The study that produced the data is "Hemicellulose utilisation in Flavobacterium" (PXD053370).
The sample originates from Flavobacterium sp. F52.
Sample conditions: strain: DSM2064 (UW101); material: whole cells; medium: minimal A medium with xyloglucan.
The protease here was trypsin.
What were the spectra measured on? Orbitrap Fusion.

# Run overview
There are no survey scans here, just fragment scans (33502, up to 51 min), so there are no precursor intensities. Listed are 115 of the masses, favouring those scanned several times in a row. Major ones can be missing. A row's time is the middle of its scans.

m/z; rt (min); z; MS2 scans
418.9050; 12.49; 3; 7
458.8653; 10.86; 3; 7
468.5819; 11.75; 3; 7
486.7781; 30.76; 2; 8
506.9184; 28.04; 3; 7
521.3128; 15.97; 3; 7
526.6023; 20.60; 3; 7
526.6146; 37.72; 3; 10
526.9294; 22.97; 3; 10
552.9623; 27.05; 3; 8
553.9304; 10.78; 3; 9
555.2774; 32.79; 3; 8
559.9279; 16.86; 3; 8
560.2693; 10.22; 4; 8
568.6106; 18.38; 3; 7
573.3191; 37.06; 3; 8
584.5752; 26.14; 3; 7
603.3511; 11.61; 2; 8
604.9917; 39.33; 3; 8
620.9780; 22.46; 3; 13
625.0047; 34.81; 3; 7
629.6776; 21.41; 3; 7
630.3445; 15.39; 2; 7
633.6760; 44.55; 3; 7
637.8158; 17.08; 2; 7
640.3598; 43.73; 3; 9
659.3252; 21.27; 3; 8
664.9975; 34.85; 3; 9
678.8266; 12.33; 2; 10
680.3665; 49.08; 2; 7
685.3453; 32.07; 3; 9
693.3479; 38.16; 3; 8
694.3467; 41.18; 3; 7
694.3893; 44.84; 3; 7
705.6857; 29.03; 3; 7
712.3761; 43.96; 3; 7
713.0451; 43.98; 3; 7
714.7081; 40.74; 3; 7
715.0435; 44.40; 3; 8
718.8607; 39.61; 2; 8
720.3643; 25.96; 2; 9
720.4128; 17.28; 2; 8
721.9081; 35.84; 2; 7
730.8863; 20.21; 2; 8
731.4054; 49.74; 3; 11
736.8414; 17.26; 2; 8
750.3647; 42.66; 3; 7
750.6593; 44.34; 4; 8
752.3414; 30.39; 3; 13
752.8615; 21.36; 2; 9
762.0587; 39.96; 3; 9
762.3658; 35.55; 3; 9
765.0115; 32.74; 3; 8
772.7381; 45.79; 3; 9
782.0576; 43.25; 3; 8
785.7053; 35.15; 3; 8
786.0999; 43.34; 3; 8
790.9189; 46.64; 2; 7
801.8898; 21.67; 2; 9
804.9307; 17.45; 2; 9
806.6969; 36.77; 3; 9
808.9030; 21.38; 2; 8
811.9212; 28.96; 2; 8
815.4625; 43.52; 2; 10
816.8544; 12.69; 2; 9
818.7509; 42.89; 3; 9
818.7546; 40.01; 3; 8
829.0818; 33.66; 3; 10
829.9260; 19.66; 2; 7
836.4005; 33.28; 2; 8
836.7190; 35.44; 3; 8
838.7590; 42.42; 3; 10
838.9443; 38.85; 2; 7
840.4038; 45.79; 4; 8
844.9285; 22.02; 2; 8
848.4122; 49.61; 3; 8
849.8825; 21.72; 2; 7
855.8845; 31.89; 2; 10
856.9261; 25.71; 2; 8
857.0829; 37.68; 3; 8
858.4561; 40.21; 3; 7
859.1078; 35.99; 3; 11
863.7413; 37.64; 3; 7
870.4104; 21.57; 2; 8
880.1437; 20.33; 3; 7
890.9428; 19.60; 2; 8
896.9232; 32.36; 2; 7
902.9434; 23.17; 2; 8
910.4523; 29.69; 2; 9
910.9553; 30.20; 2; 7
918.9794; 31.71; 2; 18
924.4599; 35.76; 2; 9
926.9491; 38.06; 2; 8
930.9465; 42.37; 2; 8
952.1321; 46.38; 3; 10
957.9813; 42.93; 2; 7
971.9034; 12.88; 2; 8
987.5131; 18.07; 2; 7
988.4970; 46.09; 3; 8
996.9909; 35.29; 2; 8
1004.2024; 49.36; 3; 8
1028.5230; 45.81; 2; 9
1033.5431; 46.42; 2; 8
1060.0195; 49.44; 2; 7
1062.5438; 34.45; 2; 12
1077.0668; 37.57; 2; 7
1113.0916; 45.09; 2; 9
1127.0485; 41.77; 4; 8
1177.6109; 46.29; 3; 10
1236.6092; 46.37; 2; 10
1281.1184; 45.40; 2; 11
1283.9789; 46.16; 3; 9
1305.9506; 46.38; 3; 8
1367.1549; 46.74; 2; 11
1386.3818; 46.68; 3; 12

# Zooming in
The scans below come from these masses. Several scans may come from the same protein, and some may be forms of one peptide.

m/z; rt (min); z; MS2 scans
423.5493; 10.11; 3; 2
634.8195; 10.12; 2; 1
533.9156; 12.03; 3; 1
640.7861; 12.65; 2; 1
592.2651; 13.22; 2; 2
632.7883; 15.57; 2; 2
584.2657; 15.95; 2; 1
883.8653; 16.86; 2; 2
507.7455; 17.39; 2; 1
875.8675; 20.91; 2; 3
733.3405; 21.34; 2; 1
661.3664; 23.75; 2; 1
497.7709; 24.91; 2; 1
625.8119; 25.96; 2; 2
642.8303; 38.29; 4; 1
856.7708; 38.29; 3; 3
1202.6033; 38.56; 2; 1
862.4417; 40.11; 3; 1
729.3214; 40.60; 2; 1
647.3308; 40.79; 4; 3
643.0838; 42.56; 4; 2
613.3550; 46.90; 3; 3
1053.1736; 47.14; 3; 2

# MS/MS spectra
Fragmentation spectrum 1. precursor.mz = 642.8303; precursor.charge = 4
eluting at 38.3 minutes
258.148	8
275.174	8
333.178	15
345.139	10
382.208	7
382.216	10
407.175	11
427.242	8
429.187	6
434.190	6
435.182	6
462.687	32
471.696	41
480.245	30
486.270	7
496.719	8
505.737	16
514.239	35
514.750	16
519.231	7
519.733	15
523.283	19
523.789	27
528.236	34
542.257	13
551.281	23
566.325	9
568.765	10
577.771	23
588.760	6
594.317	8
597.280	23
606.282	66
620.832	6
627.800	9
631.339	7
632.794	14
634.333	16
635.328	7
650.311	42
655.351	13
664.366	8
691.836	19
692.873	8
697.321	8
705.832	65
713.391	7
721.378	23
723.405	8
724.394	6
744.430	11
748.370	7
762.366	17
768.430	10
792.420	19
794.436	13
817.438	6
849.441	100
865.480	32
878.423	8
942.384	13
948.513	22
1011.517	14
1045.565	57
Peak assignments: y3 = 333.178; y4 = 480.245; y5 = 551.281; y6 = 664.366; y7 = 721.378; y8 = 792.420; y9 = 849.441; y10 = 948.513; y11 = 1045.565; y11²⁺ = 523.283; b9 = 942.384; b9²⁺ = 471.696; b10²⁺ = 528.236; b11²⁺ = 577.771; b12²⁺ = 606.282; b14²⁺ = 705.832; b15²⁺ = 762.366; b9-H2O²⁺ = 462.687; b10-H2O²⁺ = 519.231; b11-H2O²⁺ = 568.765; b12-H2O²⁺ = 597.280; b13-H2O²⁺ = 632.794; b14-NH3²⁺ = 697.321; internal PVGAG = 382.208
Top candidate: EHGFYGGHGIVGAQIPVGAGIAFADK (almost certain, 99%)

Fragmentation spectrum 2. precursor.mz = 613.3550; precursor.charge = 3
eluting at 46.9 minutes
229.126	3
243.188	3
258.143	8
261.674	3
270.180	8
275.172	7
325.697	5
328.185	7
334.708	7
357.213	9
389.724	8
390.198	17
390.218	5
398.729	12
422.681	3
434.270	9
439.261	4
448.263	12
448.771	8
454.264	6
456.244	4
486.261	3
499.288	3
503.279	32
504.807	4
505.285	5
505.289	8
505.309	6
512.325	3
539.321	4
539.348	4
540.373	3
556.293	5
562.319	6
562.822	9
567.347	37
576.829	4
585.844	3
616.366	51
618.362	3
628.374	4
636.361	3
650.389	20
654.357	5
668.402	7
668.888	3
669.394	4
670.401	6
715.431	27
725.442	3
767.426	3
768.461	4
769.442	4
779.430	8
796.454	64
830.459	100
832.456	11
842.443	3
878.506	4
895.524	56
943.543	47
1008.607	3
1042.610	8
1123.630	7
Peak assignments: y2 = 275.172; y3 = 390.198; y4 = 503.279; y5 = 616.366; y6 = 715.431; y7 = 830.459; y8 = 943.543; y9 = 1042.610; y10²⁺ = 585.844; y11²⁺ = 636.361; b3 = 357.213; b4 = 454.264; b5 = 567.347; b6 = 668.402; b7 = 796.454; b7²⁺ = 398.729; b8 = 895.524; b8²⁺ = 448.263; b9 = 1008.607; b9²⁺ = 504.807; b10 = 1123.630; b10²⁺ = 562.319; y2-NH3 = 258.143; y4-NH3 = 486.261; y10-H2O²⁺ = 576.829; b6-H2O = 650.389; b6-H2O²⁺ = 325.697; b7-NH3 = 779.430; b7-H2O²⁺ = 389.724; b7-NH3²⁺ = 390.218; b8-NH3 = 878.506; b8-H2O²⁺ = 439.261; a7 = 768.461; internal VLD = 328.185; internal QVLD = 456.244; internal PITQV = 539.321
Top candidate: KIDPITQVLDVILDQK (almost certain, 99%)

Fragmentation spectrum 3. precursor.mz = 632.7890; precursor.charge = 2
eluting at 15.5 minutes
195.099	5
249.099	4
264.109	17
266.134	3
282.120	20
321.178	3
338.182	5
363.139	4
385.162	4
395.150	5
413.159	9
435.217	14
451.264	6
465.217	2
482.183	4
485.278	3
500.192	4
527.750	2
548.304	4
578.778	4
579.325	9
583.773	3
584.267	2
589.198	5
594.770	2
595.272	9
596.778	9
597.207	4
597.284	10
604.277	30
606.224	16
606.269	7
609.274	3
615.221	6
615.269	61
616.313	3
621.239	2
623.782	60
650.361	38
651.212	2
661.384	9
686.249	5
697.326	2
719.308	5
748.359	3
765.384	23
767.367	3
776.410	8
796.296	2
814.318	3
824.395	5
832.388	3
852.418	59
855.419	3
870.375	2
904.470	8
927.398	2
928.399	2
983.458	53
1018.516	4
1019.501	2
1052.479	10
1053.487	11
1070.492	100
Peak assignments: y2 = 338.182; y3 = 451.264; y4 = 579.325; y5 = 650.361; y6 = 765.384; y7 = 852.418; y8 = 983.458; y9 = 1070.492; y10²⁺ = 604.277; b3 = 282.120; b4 = 413.159; b5 = 500.192; b6 = 615.221; b7 = 686.249; b8 = 814.318; b9 = 927.398; y6-NH3 = 748.359; y9-H2O = 1052.479; y10-H2O²⁺ = 595.272; b3-H2O = 264.109; b4-H2O = 395.150; b5-H2O = 482.183; b6-H2O = 597.207; b8-H2O = 796.296; a4 = 385.162; prec-H2O²⁺ = 623.782; b9+i = 928.399; y9-H2O+i = 1053.487
Top candidate: GHSMSDAQLYR (almost certain, 99%)

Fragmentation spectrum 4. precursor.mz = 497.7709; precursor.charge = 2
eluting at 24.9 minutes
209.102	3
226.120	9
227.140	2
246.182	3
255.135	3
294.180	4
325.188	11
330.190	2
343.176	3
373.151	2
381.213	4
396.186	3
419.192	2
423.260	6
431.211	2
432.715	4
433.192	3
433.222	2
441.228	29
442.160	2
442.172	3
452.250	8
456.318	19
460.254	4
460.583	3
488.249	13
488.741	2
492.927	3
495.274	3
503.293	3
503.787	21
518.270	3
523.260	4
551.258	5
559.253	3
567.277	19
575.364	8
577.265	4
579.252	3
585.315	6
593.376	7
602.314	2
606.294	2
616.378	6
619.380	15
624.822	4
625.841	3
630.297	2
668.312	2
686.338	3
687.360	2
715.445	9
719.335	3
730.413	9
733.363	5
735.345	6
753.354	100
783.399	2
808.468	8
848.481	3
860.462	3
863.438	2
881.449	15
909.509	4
Peak assignments: y2 = 294.180; y3 = 381.213; y4 = 452.250; y5 = 567.277; y6 = 753.354; y7 = 881.449; y7²⁺ = 441.228; y6-H2O = 735.345; y7-H2O = 863.438; y7-NH3²⁺ = 432.715; internal WDA = 373.151
Top candidate: IKWDASFK (almost certain, 99%)

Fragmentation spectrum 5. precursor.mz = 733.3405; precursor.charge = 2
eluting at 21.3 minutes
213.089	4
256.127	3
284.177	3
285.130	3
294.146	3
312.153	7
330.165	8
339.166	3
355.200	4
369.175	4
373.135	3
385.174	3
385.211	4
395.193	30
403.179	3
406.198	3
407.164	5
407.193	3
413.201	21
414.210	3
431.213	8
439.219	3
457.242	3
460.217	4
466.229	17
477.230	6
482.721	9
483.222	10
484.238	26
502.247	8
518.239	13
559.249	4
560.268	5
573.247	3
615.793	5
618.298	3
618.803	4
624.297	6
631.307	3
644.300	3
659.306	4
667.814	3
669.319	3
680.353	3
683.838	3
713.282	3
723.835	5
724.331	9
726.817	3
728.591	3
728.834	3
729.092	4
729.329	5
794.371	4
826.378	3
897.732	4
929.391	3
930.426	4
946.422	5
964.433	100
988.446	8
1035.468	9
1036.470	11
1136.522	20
Peak assignments: y5 = 477.230; y6 = 624.297; y9 = 964.433; y9²⁺ = 482.721; y10 = 1035.468; y10²⁺ = 518.239; y11 = 1136.522; y12²⁺ = 618.298; b3 = 330.165; b4 = 431.213; b5 = 502.247; y9-H2O = 946.422; b2-H2O = 213.089; b3-H2O = 312.153; b4-H2O = 413.201; b5-H2O = 484.238; prec-H2O²⁺ = 724.331; internal PQDFA = 559.249; y9²⁺+i = 483.222; y10+i = 1036.470
Top candidate: ETVTAPQDFAGSDK (almost certain, 99%)

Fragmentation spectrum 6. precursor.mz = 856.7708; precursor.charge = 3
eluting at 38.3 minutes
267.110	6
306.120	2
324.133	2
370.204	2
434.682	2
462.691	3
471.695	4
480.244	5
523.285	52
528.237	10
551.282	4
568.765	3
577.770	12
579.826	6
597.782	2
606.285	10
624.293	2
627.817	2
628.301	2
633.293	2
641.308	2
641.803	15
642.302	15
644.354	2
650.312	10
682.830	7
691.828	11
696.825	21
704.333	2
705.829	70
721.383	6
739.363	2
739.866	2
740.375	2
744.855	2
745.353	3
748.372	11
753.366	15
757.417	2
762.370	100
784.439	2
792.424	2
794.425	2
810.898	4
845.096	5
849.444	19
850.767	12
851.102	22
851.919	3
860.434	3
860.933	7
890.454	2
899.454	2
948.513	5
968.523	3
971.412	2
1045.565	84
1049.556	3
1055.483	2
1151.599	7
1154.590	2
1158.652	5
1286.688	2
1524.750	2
The same neutral mass as scan 1, in a different charge state and at about the same time. Shared peaks include scan 1's y4, y5, y7, y8, y9, y10, y11 and y11²⁺.
Peak assignments: y4 = 480.244; y5 = 551.282; y7 = 721.383; y8 = 792.424; y9 = 849.444; y10 = 948.513; y11 = 1045.565; y11²⁺ = 523.285; y12 = 1158.652; y12²⁺ = 579.826; y16²⁺ = 757.417; y22²⁺ = 1049.556; y24²⁺ = 1151.599; b2 = 267.110; b3 = 324.133; b9²⁺ = 471.695; b10²⁺ = 528.237; b11²⁺ = 577.770; b12²⁺ = 606.285; b13²⁺ = 641.803; b14²⁺ = 705.829; b15²⁺ = 762.370; b16²⁺ = 810.898; b17²⁺ = 860.434; b3-H2O = 306.120; b9-H2O²⁺ = 462.691; b11-H2O²⁺ = 568.765; b14-H2O²⁺ = 696.825; b15-H2O²⁺ = 753.366; b17-NH3²⁺ = 851.919; prec-H2O³⁺ = 850.767; prec-NH3³⁺ = 851.102; b13²⁺+i = 642.302
Top candidate: EHGFYGGHGIVGAQIPVGAGIAFADK (almost certain, 99%)

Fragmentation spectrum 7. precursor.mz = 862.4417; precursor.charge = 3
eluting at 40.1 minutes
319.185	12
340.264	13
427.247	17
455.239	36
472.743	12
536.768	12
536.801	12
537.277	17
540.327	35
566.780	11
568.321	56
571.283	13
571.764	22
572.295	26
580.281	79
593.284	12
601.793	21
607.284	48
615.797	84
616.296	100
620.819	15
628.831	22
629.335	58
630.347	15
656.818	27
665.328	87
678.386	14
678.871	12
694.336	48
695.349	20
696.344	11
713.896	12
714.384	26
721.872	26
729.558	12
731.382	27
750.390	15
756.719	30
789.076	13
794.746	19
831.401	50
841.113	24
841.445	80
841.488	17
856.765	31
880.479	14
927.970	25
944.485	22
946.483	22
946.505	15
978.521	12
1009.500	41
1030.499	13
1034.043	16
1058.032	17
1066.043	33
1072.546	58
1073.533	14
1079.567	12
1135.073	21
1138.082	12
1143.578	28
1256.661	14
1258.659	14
Peak assignments: y6 = 694.336; y7 = 831.401; y8 = 944.485; y8²⁺ = 472.743; y10 = 1072.546; y10²⁺ = 536.768; y11 = 1143.578; y11²⁺ = 572.295; y12 = 1256.661; y12²⁺ = 628.831; y14²⁺ = 713.896; y18²⁺ = 927.970; y19²⁺ = 1009.500; y20²⁺ = 1066.043; y21³⁺ = 756.719; b4 = 455.239; b5 = 568.321; b6 = 731.382; b9 = 1030.499; b10²⁺ = 580.281; b11²⁺ = 615.797; b12²⁺ = 665.328; b13²⁺ = 721.872; b18²⁺ = 946.505; y6-CH4SO = 630.347; y8-CH4SO = 880.479; y20-CH4SO²⁺ = 1034.043; b10-H2O²⁺ = 571.283; b10-NH3²⁺ = 571.764; b11-NH3²⁺ = 607.284; b12-NH3²⁺ = 656.818; a5 = 540.327; prec-CH4SO³⁺ = 841.113; prec-NH3³⁺ = 856.765; b11²⁺+i = 616.296
Top candidate: GFLHLYNGQEAVLAGALHAM(ox)DLTK (almost certain, 99%)

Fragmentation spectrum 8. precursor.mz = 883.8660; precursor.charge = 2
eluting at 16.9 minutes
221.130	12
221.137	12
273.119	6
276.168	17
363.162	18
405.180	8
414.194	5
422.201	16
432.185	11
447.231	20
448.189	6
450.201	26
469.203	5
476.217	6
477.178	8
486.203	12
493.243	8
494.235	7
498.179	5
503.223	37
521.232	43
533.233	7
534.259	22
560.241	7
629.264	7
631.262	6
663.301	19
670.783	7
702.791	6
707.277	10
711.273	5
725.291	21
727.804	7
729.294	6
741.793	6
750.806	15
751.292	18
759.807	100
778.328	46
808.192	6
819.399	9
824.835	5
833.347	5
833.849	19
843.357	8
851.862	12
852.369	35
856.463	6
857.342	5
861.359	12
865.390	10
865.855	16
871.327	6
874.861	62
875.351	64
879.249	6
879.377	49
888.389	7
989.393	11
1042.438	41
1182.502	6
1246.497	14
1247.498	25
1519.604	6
Peak assignments: y2 = 276.168; y4 = 447.231; y5 = 534.259; y6 = 663.301; y7 = 778.328; y8 = 879.377; y9 = 1042.438; y11 = 1246.497; y13²⁺ = 702.791; y14²⁺ = 759.807; y15²⁺ = 833.347; b3 = 363.162; b4 = 450.201; b5 = 521.232; b7 = 725.291; b9 = 989.393; y8-H2O = 861.359; y11-CH4SO = 1182.502; y13-CH4SO²⁺ = 670.783; y14-CH4SO²⁺ = 727.804; y14-H2O²⁺ = 750.806; y14-NH3²⁺ = 751.292; y15-NH3²⁺ = 824.835; b4-H2O = 432.185; b5-H2O = 503.223; b6-H2O = 560.241; b7-H2O = 707.277; b8-NH3 = 871.327; a2 = 221.130; a4 = 422.201; a5 = 493.243; prec-CH4SO²⁺ = 851.862; prec-H2O²⁺ = 874.861; prec-NH3²⁺ = 875.351; internal NSA = 273.119
Top candidate: TFNSAGM(ox)YTDESGNTR (almost certain, 99%)

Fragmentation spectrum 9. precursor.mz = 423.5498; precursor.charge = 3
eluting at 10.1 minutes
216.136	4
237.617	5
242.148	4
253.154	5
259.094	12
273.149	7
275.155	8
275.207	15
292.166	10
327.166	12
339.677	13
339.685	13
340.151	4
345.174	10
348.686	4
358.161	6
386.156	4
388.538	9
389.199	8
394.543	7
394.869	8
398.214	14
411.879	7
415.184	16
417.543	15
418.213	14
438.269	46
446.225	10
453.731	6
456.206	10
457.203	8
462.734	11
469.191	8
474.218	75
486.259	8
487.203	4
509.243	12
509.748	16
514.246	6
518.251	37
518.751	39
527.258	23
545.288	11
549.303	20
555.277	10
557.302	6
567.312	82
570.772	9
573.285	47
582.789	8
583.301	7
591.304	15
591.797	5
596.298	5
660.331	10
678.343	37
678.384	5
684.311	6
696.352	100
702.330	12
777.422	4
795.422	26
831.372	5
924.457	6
Peak assignments: y2 = 275.207; y3 = 438.269; y4 = 567.312; y5 = 696.352; y5²⁺ = 348.686; y6 = 795.422; y6²⁺ = 398.214; y7 = 924.457; y7²⁺ = 462.734; y8²⁺ = 527.258; y9²⁺ = 591.304; b2 = 216.136; b3 = 345.174; b4 = 474.218; b5 = 573.285; b6 = 702.330; b7 = 831.372; y4-H2O = 549.303; y4-H2O²⁺ = 275.155; y5-H2O = 678.343; y5-H2O²⁺ = 339.677; y6-H2O = 777.422; y7-H2O²⁺ = 453.731; y8-H2O²⁺ = 518.251; y8-NH3²⁺ = 518.751; y9-NH3²⁺ = 582.789; b3-H2O = 327.166; b4-H2O = 456.206; b5-H2O = 555.277; b6-H2O = 684.311; a4 = 446.225; a5 = 545.288; prec-H2O³⁺ = 417.543; internal YK = 292.166; internal EEV-H2O = 340.151; internal EEV = 358.161; internal EEVE = 487.203
Top candidate: SKEEVEEYKK (almost certain, 99%)

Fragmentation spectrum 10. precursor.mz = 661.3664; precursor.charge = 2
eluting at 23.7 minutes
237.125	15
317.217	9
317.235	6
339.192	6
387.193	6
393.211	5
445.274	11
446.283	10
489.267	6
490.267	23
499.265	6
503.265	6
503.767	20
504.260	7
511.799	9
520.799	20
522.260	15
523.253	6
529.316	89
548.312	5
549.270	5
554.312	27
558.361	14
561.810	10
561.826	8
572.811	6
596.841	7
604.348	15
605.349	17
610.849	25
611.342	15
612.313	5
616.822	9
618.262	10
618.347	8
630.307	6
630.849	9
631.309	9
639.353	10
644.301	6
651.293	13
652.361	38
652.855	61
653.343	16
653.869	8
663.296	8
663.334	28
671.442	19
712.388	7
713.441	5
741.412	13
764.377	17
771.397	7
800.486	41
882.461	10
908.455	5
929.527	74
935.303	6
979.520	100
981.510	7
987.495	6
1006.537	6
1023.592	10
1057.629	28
Peak assignments: y3 = 317.217; y4 = 445.274; y5 = 558.361; y6 = 671.442; y7 = 800.486; y8 = 929.527; y9 = 1057.629; y9²⁺ = 529.316; y10²⁺ = 610.849; b3 = 393.211; b4 = 522.260; b5 = 651.293; b6 = 764.377; b8²⁺ = 503.265; y9-NH3²⁺ = 520.799; a2 = 237.125; prec-H2O²⁺ = 652.361; prec-NH3²⁺ = 652.855
Top candidate: TYKEEILQVAK (highly likely, 90%)

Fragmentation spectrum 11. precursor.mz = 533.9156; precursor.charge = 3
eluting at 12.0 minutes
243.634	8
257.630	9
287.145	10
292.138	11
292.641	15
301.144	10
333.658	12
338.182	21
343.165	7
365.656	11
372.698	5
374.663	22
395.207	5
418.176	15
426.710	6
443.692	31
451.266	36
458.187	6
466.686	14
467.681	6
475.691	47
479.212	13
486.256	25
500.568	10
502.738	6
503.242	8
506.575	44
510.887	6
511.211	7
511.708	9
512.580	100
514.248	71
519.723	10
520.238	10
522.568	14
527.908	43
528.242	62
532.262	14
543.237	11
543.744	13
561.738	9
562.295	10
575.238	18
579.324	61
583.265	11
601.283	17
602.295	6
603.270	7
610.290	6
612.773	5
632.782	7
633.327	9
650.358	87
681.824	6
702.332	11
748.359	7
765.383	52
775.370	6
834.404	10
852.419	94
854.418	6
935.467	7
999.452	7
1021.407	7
Relative to scan 3, the neutral mass is about 335.16 Da heavier. Shared peaks include that scan's y2, y3, y4, y5, y6 and y7. Shifted by that mass: that scan's b7 to 1021.407 (b9 here).
Peak assignments: y2 = 338.182; y3 = 451.266; y4 = 579.324; y5 = 650.358; y6 = 765.383; y7 = 852.419; y7²⁺ = 426.710; y8 = 999.452; y9²⁺ = 543.744; b4 = 514.248; b4²⁺ = 257.630; b5 = 601.283; b5²⁺ = 301.144; b6²⁺ = 374.663; b7²⁺ = 418.176; b8²⁺ = 475.691; b9 = 1021.407; b9²⁺ = 511.211; b10²⁺ = 575.238; y4-NH3 = 562.295; y5-NH3 = 633.327; y6-NH3 = 748.359; y7-H2O = 834.404; y10-H2O²⁺ = 603.270; b5-H2O = 583.265; b5-H2O²⁺ = 292.138; b6-H2O²⁺ = 365.656; b8-H2O²⁺ = 466.686; a4 = 486.256; prec-CH4SO³⁺ = 512.580; prec-H2O³⁺ = 527.908; prec-NH3³⁺ = 528.242
Top candidate: YRGHSM(ox)SDAQLYR (almost certain, 99%)

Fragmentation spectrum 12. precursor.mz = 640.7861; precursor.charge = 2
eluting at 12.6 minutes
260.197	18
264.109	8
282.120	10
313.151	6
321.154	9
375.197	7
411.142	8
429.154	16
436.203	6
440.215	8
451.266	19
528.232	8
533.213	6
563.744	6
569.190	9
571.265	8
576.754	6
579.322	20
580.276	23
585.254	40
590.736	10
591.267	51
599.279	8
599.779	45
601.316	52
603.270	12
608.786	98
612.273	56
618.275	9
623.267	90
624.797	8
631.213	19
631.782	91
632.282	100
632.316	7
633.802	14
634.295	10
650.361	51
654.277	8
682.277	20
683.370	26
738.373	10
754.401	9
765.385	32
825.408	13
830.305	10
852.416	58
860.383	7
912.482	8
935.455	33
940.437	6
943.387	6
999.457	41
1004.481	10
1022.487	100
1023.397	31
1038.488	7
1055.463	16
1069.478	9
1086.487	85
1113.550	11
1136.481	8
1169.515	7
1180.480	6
Compared with scan 3, the neutral mass is about 15.99 Da heavier. The peaks in common include that scan's b3, y3, y4, y5, y6 and y7. Shifted by that mass: that scan's b4 to 429.154, b6 to 631.213, b8 to 830.305, b9 to 943.387, y8 to 999.457.
Peak assignments: y3 = 451.266; y4 = 579.322; y5 = 650.361; y6 = 765.385; y7 = 852.416; y8 = 999.457; y9 = 1086.487; y10²⁺ = 612.273; b3 = 282.120; b4 = 429.154; b6 = 631.213; b8 = 830.305; b9 = 943.387; y2-NH3 = 321.154; y8-CH4SO = 935.455; y9-CH4SO = 1022.487; y10-CH4SO²⁺ = 580.276; y10-H2O²⁺ = 603.270; b3-H2O = 264.109; b4-H2O = 411.142; prec-CH4SO²⁺ = 608.786; prec-H2O²⁺ = 631.782; prec-NH3²⁺ = 632.282
Top candidate: GHSM(ox)SDAQLYR (almost certain, 99%)

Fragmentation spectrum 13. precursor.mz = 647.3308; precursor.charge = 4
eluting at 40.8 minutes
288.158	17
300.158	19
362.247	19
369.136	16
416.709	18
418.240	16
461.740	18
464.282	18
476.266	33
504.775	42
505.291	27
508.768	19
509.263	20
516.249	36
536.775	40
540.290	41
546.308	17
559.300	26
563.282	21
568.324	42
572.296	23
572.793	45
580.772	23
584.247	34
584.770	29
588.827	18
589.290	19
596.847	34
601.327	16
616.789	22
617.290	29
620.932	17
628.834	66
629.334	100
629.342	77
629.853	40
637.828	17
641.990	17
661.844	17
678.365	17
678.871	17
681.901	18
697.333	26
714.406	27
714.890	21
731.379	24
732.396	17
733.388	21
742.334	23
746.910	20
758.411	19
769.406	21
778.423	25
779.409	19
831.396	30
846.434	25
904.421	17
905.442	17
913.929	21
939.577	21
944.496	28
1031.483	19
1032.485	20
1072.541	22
Against scan 7, the neutral mass is about 0.99 Da heavier. The peaks in common include scan 7's b5, b6, y7, y8, y10, y10²⁺, y11²⁺ and y12²⁺. Shifted by that mass, divided by the ion's charge: that scan's b9 to 1031.483, b10²⁺ to 580.772.
Peak assignments: y4 = 476.266; y7 = 831.396; y8 = 944.496; y10 = 1072.541; y10²⁺ = 536.775; y11²⁺ = 572.296; y12²⁺ = 628.834; y13²⁺ = 678.365; y15²⁺ = 778.423; b5 = 568.324; b6 = 731.379; b9 = 1031.483; b9²⁺ = 516.249; b10²⁺ = 580.772; y10-CH4SO²⁺ = 504.775; y11-CH4SO²⁺ = 540.290; y11-H2O²⁺ = 563.282; y15-H2O²⁺ = 769.406; y12²⁺+i = 629.334; y13²⁺+i = 678.871; b9+i = 1032.485
Top candidate: GFLHLYN(deam)GQEAVLAGALHAM(ox)DLTK (more likely than not, 80%); GFLHLYNGQ(deam)EAVLAGALHAM(ox)DLTK (less likely, 5%)

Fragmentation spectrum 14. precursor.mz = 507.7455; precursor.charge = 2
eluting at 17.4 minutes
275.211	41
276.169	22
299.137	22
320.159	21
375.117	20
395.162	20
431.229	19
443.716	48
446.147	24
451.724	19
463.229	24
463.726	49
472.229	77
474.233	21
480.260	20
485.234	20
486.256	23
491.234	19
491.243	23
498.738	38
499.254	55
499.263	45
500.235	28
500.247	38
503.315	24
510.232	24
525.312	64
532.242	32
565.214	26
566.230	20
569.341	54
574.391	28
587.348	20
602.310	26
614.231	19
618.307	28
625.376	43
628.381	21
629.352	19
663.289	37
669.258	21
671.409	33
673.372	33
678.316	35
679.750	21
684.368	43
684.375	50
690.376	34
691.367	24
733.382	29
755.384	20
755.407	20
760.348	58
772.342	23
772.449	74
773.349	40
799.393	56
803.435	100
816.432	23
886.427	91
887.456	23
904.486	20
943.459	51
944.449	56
Peak assignments: y2 = 275.211; y4 = 569.341; y5 = 684.368; y6 = 799.393; y7 = 886.427; y7²⁺ = 443.716; y8 = 943.459; y8²⁺ = 472.229; b5 = 446.147; y8-H2O²⁺ = 463.229; prec-H2O²⁺ = 498.738
Top candidate: AGSDDFFKK (almost certain, 99%)

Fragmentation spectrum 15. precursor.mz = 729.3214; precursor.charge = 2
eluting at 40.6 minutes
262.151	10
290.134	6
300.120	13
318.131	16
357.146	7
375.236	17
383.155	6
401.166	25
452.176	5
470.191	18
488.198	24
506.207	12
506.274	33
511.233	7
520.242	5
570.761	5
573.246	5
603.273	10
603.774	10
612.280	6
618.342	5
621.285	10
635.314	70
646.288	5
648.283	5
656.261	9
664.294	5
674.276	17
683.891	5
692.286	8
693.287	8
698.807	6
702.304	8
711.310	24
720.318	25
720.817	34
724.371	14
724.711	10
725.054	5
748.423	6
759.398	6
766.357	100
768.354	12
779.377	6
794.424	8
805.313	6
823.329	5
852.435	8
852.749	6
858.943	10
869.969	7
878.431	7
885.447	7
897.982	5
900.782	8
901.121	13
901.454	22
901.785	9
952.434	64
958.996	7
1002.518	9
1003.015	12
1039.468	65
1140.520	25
Peak assignments: y2 = 262.151; y3 = 375.236; y4 = 506.274; y5 = 635.314; y6 = 766.357; y7 = 952.434; y8 = 1039.468; y8²⁺ = 520.242; y9 = 1140.520; y9²⁺ = 570.761; y10²⁺ = 621.285; b3 = 318.131; b5 = 506.207; b6 = 692.286; b7 = 823.329; y8-H2O²⁺ = 511.233; y10-H2O²⁺ = 612.280; b3-H2O = 300.120; b4-H2O = 401.166; b5-H2O = 488.198; b6-H2O = 674.276; b7-H2O = 805.313; a3 = 290.134; a6 = 664.294; prec-H2O²⁺ = 720.318; prec-NH3²⁺ = 720.817
Top candidate: TDTTSWMEMISR (almost certain, 99%)

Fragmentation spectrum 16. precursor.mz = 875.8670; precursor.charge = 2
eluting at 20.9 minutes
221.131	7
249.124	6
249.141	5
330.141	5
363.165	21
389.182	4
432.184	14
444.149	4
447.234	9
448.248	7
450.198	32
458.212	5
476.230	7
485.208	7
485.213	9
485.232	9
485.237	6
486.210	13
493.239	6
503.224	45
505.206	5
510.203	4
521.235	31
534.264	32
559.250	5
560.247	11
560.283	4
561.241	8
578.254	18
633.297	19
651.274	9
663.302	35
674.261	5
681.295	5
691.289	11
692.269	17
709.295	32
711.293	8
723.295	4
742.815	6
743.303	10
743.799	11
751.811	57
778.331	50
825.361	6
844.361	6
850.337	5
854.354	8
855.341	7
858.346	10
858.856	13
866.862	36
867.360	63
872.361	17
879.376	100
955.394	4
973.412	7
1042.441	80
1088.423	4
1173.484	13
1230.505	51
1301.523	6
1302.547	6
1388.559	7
Compared with scan 8, this peptide measures about 16.00 Da lighter. The peaks in common include scan 8's b4, b5, y4, y5, y6, y7, y8 and y9. Shifted by that mass, divided by the ion's charge: scan 8's b7 to 709.295, b9 to 973.412, y11 to 1230.505, y14²⁺ to 751.811.
Peak assignments: y4 = 447.234; y5 = 534.264; y6 = 663.302; y7 = 778.331; y8 = 879.376; y9 = 1042.441; y10 = 1173.484; y11 = 1230.505; y12 = 1301.523; y12²⁺ = 651.274; y13 = 1388.559; y14²⁺ = 751.811; b2 = 249.124; b3 = 363.165; b4 = 450.198; b5 = 521.235; b6 = 578.254; b7 = 709.295; b8 = 872.361; b9 = 973.412; b10 = 1088.423; y14-H2O²⁺ = 742.815; y14-NH3²⁺ = 743.303; b4-H2O = 432.184; b5-H2O = 503.224; b6-H2O = 560.247; b7-H2O = 691.289; b7-NH3 = 692.269; b8-H2O = 854.354; b8-NH3 = 855.341; b9-H2O = 955.394; a2 = 221.131; a5 = 493.239; a8 = 844.361; prec-H2O²⁺ = 866.862; prec-NH3²⁺ = 867.360; internal NSAG = 330.141; y14-NH3²⁺+i = 743.799
Top candidate: TFNSAGMYTDESGNTR (almost certain, 99%)

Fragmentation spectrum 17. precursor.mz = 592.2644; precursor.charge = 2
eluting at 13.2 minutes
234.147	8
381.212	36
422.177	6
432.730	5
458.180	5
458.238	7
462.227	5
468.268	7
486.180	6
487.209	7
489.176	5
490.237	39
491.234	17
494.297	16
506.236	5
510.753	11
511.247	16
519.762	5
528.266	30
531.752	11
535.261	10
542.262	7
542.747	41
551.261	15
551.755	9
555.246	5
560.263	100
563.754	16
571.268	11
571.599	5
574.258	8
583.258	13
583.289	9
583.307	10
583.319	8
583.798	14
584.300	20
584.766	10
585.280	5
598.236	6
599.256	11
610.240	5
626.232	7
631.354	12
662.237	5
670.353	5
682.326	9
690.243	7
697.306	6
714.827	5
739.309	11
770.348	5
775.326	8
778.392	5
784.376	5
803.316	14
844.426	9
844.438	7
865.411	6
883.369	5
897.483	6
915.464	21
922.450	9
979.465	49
Peak assignments: y2 = 234.147; y3 = 381.212; y4 = 494.297; y5 = 631.354; y6 = 778.392; y7 = 865.411; y8 = 922.450; y9 = 979.465; y9²⁺ = 490.237; y10²⁺ = 563.754; b7 = 690.243; b8 = 803.316; y9-CH4SO = 915.464; y9-CH4SO²⁺ = 458.238; y10-CH4SO²⁺ = 531.752; y10-NH3²⁺ = 555.246; b6-CH4SO = 489.176; b7-CH4SO = 626.232; a7 = 662.237; a8 = 775.326; prec-CH4SO²⁺ = 560.263; prec-H2O²⁺ = 583.258
Top candidate: GM(ox)GGSM(ox)HIFSK (almost certain, 99%)

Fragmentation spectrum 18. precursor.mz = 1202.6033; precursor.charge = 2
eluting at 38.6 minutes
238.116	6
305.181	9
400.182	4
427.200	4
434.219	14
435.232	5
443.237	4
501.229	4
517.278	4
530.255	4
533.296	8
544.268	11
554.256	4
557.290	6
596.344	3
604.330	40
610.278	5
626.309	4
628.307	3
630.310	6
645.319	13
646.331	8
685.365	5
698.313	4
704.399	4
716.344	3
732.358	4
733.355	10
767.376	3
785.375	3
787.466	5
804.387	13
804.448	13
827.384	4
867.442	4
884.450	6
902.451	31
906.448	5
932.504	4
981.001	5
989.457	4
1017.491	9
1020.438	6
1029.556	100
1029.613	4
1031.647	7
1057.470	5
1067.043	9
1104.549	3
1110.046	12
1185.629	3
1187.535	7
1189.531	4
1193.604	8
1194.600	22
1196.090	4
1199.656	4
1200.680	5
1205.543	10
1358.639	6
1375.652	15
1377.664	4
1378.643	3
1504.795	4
Peak assignments: y3 = 305.181; y4 = 434.219; y5 = 533.296; y6 = 604.330; y8 = 804.448; y10 = 932.504; y11 = 1029.556; y13 = 1199.656; b6 = 544.268; b7 = 645.319; b8 = 732.358; b10 = 902.451; b11 = 1017.491; b13 = 1205.543; b15 = 1375.652; y15-H2O²⁺ = 685.365; b5-H2O = 427.200; b9-H2O = 785.375; b10-H2O = 884.450; b12-NH3 = 1057.470; b13-H2O = 1187.535; b15-NH3 = 1358.639; prec-H2O²⁺ = 1193.604
Top candidate: SVSGNVTSAVDGMGIPGATVAVEGTK (almost certain, 99%)

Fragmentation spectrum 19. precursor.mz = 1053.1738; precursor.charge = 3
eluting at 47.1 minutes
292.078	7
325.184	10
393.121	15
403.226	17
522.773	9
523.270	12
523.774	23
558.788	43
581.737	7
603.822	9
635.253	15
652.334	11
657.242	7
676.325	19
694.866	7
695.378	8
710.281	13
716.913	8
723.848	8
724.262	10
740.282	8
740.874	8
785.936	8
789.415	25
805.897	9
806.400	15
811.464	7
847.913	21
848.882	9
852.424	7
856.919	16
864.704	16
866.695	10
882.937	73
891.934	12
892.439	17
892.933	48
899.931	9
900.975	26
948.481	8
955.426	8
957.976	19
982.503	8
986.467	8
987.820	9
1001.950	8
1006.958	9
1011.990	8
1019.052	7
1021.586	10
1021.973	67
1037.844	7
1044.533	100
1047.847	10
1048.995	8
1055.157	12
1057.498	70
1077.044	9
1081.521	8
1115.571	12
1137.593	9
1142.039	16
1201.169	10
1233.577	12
Peak assignments: y3 = 403.226; y6 = 676.325; y7 = 789.415; y10 = 1044.533; y10²⁺ = 522.773; y11 = 1115.571; y14²⁺ = 723.848; b10²⁺ = 603.822; b13²⁺ = 805.897; b15²⁺ = 891.934; b17²⁺ = 1021.973; b18²⁺ = 1057.498; b14-NH3²⁺ = 847.913; b15-H2O²⁺ = 882.937; b18-NH3²⁺ = 1048.995; internal C(cam)M = 292.078; b13²⁺+i = 806.400; b15²⁺+i = 892.439
Top candidate: DMIQNHLLQILC(cam)MTAMEAPASLSADDIR (highly likely, 90%)

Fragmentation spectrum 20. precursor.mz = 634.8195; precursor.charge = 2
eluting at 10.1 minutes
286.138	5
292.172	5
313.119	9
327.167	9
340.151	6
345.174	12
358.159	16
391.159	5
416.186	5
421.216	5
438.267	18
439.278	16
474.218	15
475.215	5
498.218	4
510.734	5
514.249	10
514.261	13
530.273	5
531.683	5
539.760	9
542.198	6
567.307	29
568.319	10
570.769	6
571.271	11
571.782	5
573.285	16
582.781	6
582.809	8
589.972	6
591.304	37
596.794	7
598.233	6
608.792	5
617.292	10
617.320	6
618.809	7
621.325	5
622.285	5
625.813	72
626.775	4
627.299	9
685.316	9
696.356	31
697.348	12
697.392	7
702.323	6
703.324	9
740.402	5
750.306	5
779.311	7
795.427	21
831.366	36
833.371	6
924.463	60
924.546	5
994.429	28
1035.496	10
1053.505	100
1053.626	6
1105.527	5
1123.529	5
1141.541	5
Same neutral mass as scan 9, at another charge and at about the same time. Shared peaks include that scan's b6, b7, y3, y4, y5, y6, y7 and y9²⁺.
Peak assignments: y3 = 438.267; y4 = 567.307; y5 = 696.356; y6 = 795.427; y7 = 924.463; y8 = 1053.505; y9²⁺ = 591.304; b3 = 345.174; b4 = 474.218; b5 = 573.285; b6 = 702.323; b7 = 831.366; b7²⁺ = 416.186; b8 = 994.429; y8-H2O = 1035.496; y9-NH3²⁺ = 582.781; b3-H2O = 327.167; prec-H2O²⁺ = 625.813; internal EEV = 358.159
Top candidate: SKEEVEEYKK (almost certain, 99%)

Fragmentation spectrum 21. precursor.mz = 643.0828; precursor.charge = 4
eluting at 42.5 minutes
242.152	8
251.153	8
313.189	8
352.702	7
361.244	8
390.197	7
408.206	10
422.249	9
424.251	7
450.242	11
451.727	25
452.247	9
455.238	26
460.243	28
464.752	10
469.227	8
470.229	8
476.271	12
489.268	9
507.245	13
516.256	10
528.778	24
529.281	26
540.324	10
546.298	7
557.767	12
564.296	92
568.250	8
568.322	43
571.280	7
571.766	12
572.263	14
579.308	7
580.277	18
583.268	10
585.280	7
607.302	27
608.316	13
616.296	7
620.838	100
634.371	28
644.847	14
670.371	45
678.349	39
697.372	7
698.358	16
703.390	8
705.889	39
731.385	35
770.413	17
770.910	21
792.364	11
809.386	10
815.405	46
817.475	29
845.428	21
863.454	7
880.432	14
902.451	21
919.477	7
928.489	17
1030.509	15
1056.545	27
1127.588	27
Relative to scan 7, the neutral mass is about 16.00 Da lighter. Shared peaks include scan 7's b4, b5, b6, b9 and b10²⁺. Shifted by that mass, divided by the ion's charge: that scan's y6 to 678.349, y7 to 815.405, y8 to 928.489, y8²⁺ to 464.752, y10 to 1056.545.
Peak assignments: y3 = 361.244; y4 = 476.271; y6 = 678.349; y7 = 815.405; y7²⁺ = 408.206; y8 = 928.489; y8²⁺ = 464.752; y10 = 1056.545; y10²⁺ = 528.778; y11 = 1127.588; y11²⁺ = 564.296; y12²⁺ = 620.838; y13²⁺ = 670.371; y14²⁺ = 705.889; y15²⁺ = 770.413; b4 = 455.238; b5 = 568.322; b6 = 731.385; b7 = 845.428; b8 = 902.451; b8²⁺ = 451.727; b9 = 1030.509; b10²⁺ = 580.277; y14-NH3²⁺ = 697.372; b9-NH3²⁺ = 507.245; b10-NH3²⁺ = 571.766; a5 = 540.324; a6 = 703.390; internal LAGA = 313.189; y10²⁺+i = 529.281; b10-NH3²⁺+i = 572.263; y15²⁺+i = 770.910
Top candidate: GFLHLYNGQEAVLAGALHAMDLTK (almost certain, 99%)

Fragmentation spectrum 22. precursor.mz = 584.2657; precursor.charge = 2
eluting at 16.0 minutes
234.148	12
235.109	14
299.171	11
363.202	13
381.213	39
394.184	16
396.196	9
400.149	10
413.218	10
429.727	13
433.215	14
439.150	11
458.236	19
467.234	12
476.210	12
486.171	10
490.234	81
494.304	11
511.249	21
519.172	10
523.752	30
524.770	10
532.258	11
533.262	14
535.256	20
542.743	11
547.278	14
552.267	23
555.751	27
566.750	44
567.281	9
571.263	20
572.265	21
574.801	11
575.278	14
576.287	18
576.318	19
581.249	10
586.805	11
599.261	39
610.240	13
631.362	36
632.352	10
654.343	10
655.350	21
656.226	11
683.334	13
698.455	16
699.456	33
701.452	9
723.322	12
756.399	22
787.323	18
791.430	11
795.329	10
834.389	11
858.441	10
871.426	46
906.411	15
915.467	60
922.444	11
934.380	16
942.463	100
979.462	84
Against scan 17, this peptide measures about 16.00 Da lighter. Recurring here: that scan's y2, y3, y4, y5, y8, y9 and y9²⁺. Moved by the same mass, divided by the ion's charge: that scan's b8 to 787.323, y10²⁺ to 555.751.
Peak assignments: y2 = 234.148; y3 = 381.213; y4 = 494.304; y5 = 631.362; y7²⁺ = 433.215; y8 = 922.444; y9 = 979.462; y9²⁺ = 490.234; y10²⁺ = 555.751; b8 = 787.323; b9 = 934.380; y3-H2O = 363.202; y8-CH4SO = 858.441; y9-CH4SO = 915.467; y9-CH4SO²⁺ = 458.236; b6-H2O = 519.172; b7-CH4SO = 610.240; b7-H2O = 656.226; b8-CH4SO = 723.322; prec-CH4SO²⁺ = 552.267
Top candidate: GMGGSM(ox)HIFSK (almost certain, 99%)

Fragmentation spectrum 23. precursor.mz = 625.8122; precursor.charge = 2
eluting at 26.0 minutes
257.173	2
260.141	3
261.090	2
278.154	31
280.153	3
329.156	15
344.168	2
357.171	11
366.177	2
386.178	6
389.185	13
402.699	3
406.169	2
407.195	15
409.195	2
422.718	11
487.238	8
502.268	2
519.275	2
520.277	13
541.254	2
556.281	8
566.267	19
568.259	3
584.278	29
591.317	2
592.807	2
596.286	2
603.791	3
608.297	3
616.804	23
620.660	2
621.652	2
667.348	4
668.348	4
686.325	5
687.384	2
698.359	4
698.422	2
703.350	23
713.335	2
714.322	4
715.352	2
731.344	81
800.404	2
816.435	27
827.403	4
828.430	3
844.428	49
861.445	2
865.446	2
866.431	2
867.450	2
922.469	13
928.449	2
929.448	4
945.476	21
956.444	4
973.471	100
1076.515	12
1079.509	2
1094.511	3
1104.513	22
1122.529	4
Peak assignments: y2 = 278.154; y3 = 407.195; y4 = 520.277; y5 = 667.348; y7 = 865.446; y8 = 922.469; y10 = 1094.511; b3 = 329.156; b4 = 386.178; b6 = 584.278; b7 = 731.344; b7²⁺ = 366.177; b8 = 844.428; b8²⁺ = 422.718; b9 = 973.471; b9²⁺ = 487.238; b10 = 1104.513; y2-H2O = 260.141; y3-H2O = 389.185; y4-H2O = 502.268; y10-H2O = 1076.515; b6-H2O = 566.267; b7-H2O = 713.335; b7-NH3 = 714.322; b7-H2O²⁺ = 357.171; b8-NH3 = 827.403; b9-NH3 = 956.444; a6 = 556.281; a7 = 703.350; a8 = 816.435; a9 = 945.476; prec-H2O²⁺ = 616.804; internal EM = 261.090
Top candidate: RGDGPTFLEMK (almost certain, 99%)

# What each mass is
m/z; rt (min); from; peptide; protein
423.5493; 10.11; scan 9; SKEEVEEYKK; acoA
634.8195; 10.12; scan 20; SKEEVEEYKK; acoA
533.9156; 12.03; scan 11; YRGHSM(ox)SDAQLYR; acoA
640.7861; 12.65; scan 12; GHSM(ox)SDAQLYR; acoA
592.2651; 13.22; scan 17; GM(ox)GGSM(ox)HIFSK; acoA
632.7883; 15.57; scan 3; GHSMSDAQLYR; acoA
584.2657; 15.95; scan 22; GMGGSM(ox)HIFSK; acoA
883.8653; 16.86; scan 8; TFNSAGM(ox)YTDESGNTR; -
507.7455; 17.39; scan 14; AGSDDFFKK; -
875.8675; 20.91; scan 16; TFNSAGMYTDESGNTR; -
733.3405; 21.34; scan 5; ETVTAPQDFAGSDK; -
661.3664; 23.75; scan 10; TYKEEILQVAK; -
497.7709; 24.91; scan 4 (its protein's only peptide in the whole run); IKWDASFK; Uncharacterized iron-regulated membrane protein (A0ABY0M279) (rests on one peptide)
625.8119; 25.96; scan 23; RGDGPTFLEMK; acoA
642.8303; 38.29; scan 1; EHGFYGGHGIVGAQIPVGAGIAFADK; acoA
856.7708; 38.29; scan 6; EHGFYGGHGIVGAQIPVGAGIAFADK; acoA
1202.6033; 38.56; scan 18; SVSGNVTSAVDGMGIPGATVAVEGTK; -
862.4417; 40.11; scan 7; GFLHLYNGQEAVLAGALHAM(ox)DLTK; acoA
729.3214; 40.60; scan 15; TDTTSWMEMISR; -
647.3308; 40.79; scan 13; GFLHLYN(deam)GQEAVLAGALHAM(ox)DLTK (site uncertain); acoA
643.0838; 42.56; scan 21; GFLHLYNGQEAVLAGALHAMDLTK; acoA
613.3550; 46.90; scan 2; KIDPITQVLDVILDQK; acoA
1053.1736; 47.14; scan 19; DMIQNHLLQILC(cam)MTAMEAPASLSADDIR; -

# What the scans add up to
- Scans 1, 2, 3, 6, 7, 9, 11, 12, 13, 17, 20, 21, 22 and 23: 8 peptides of Pyruvate dehydrogenase E1 component subunit alpha (acoA, A0AAC9D001, Flavobacterium anhuiense). These scans cover residues 37-60, 97-133, 228-238 and 242-279 of its 332 residues.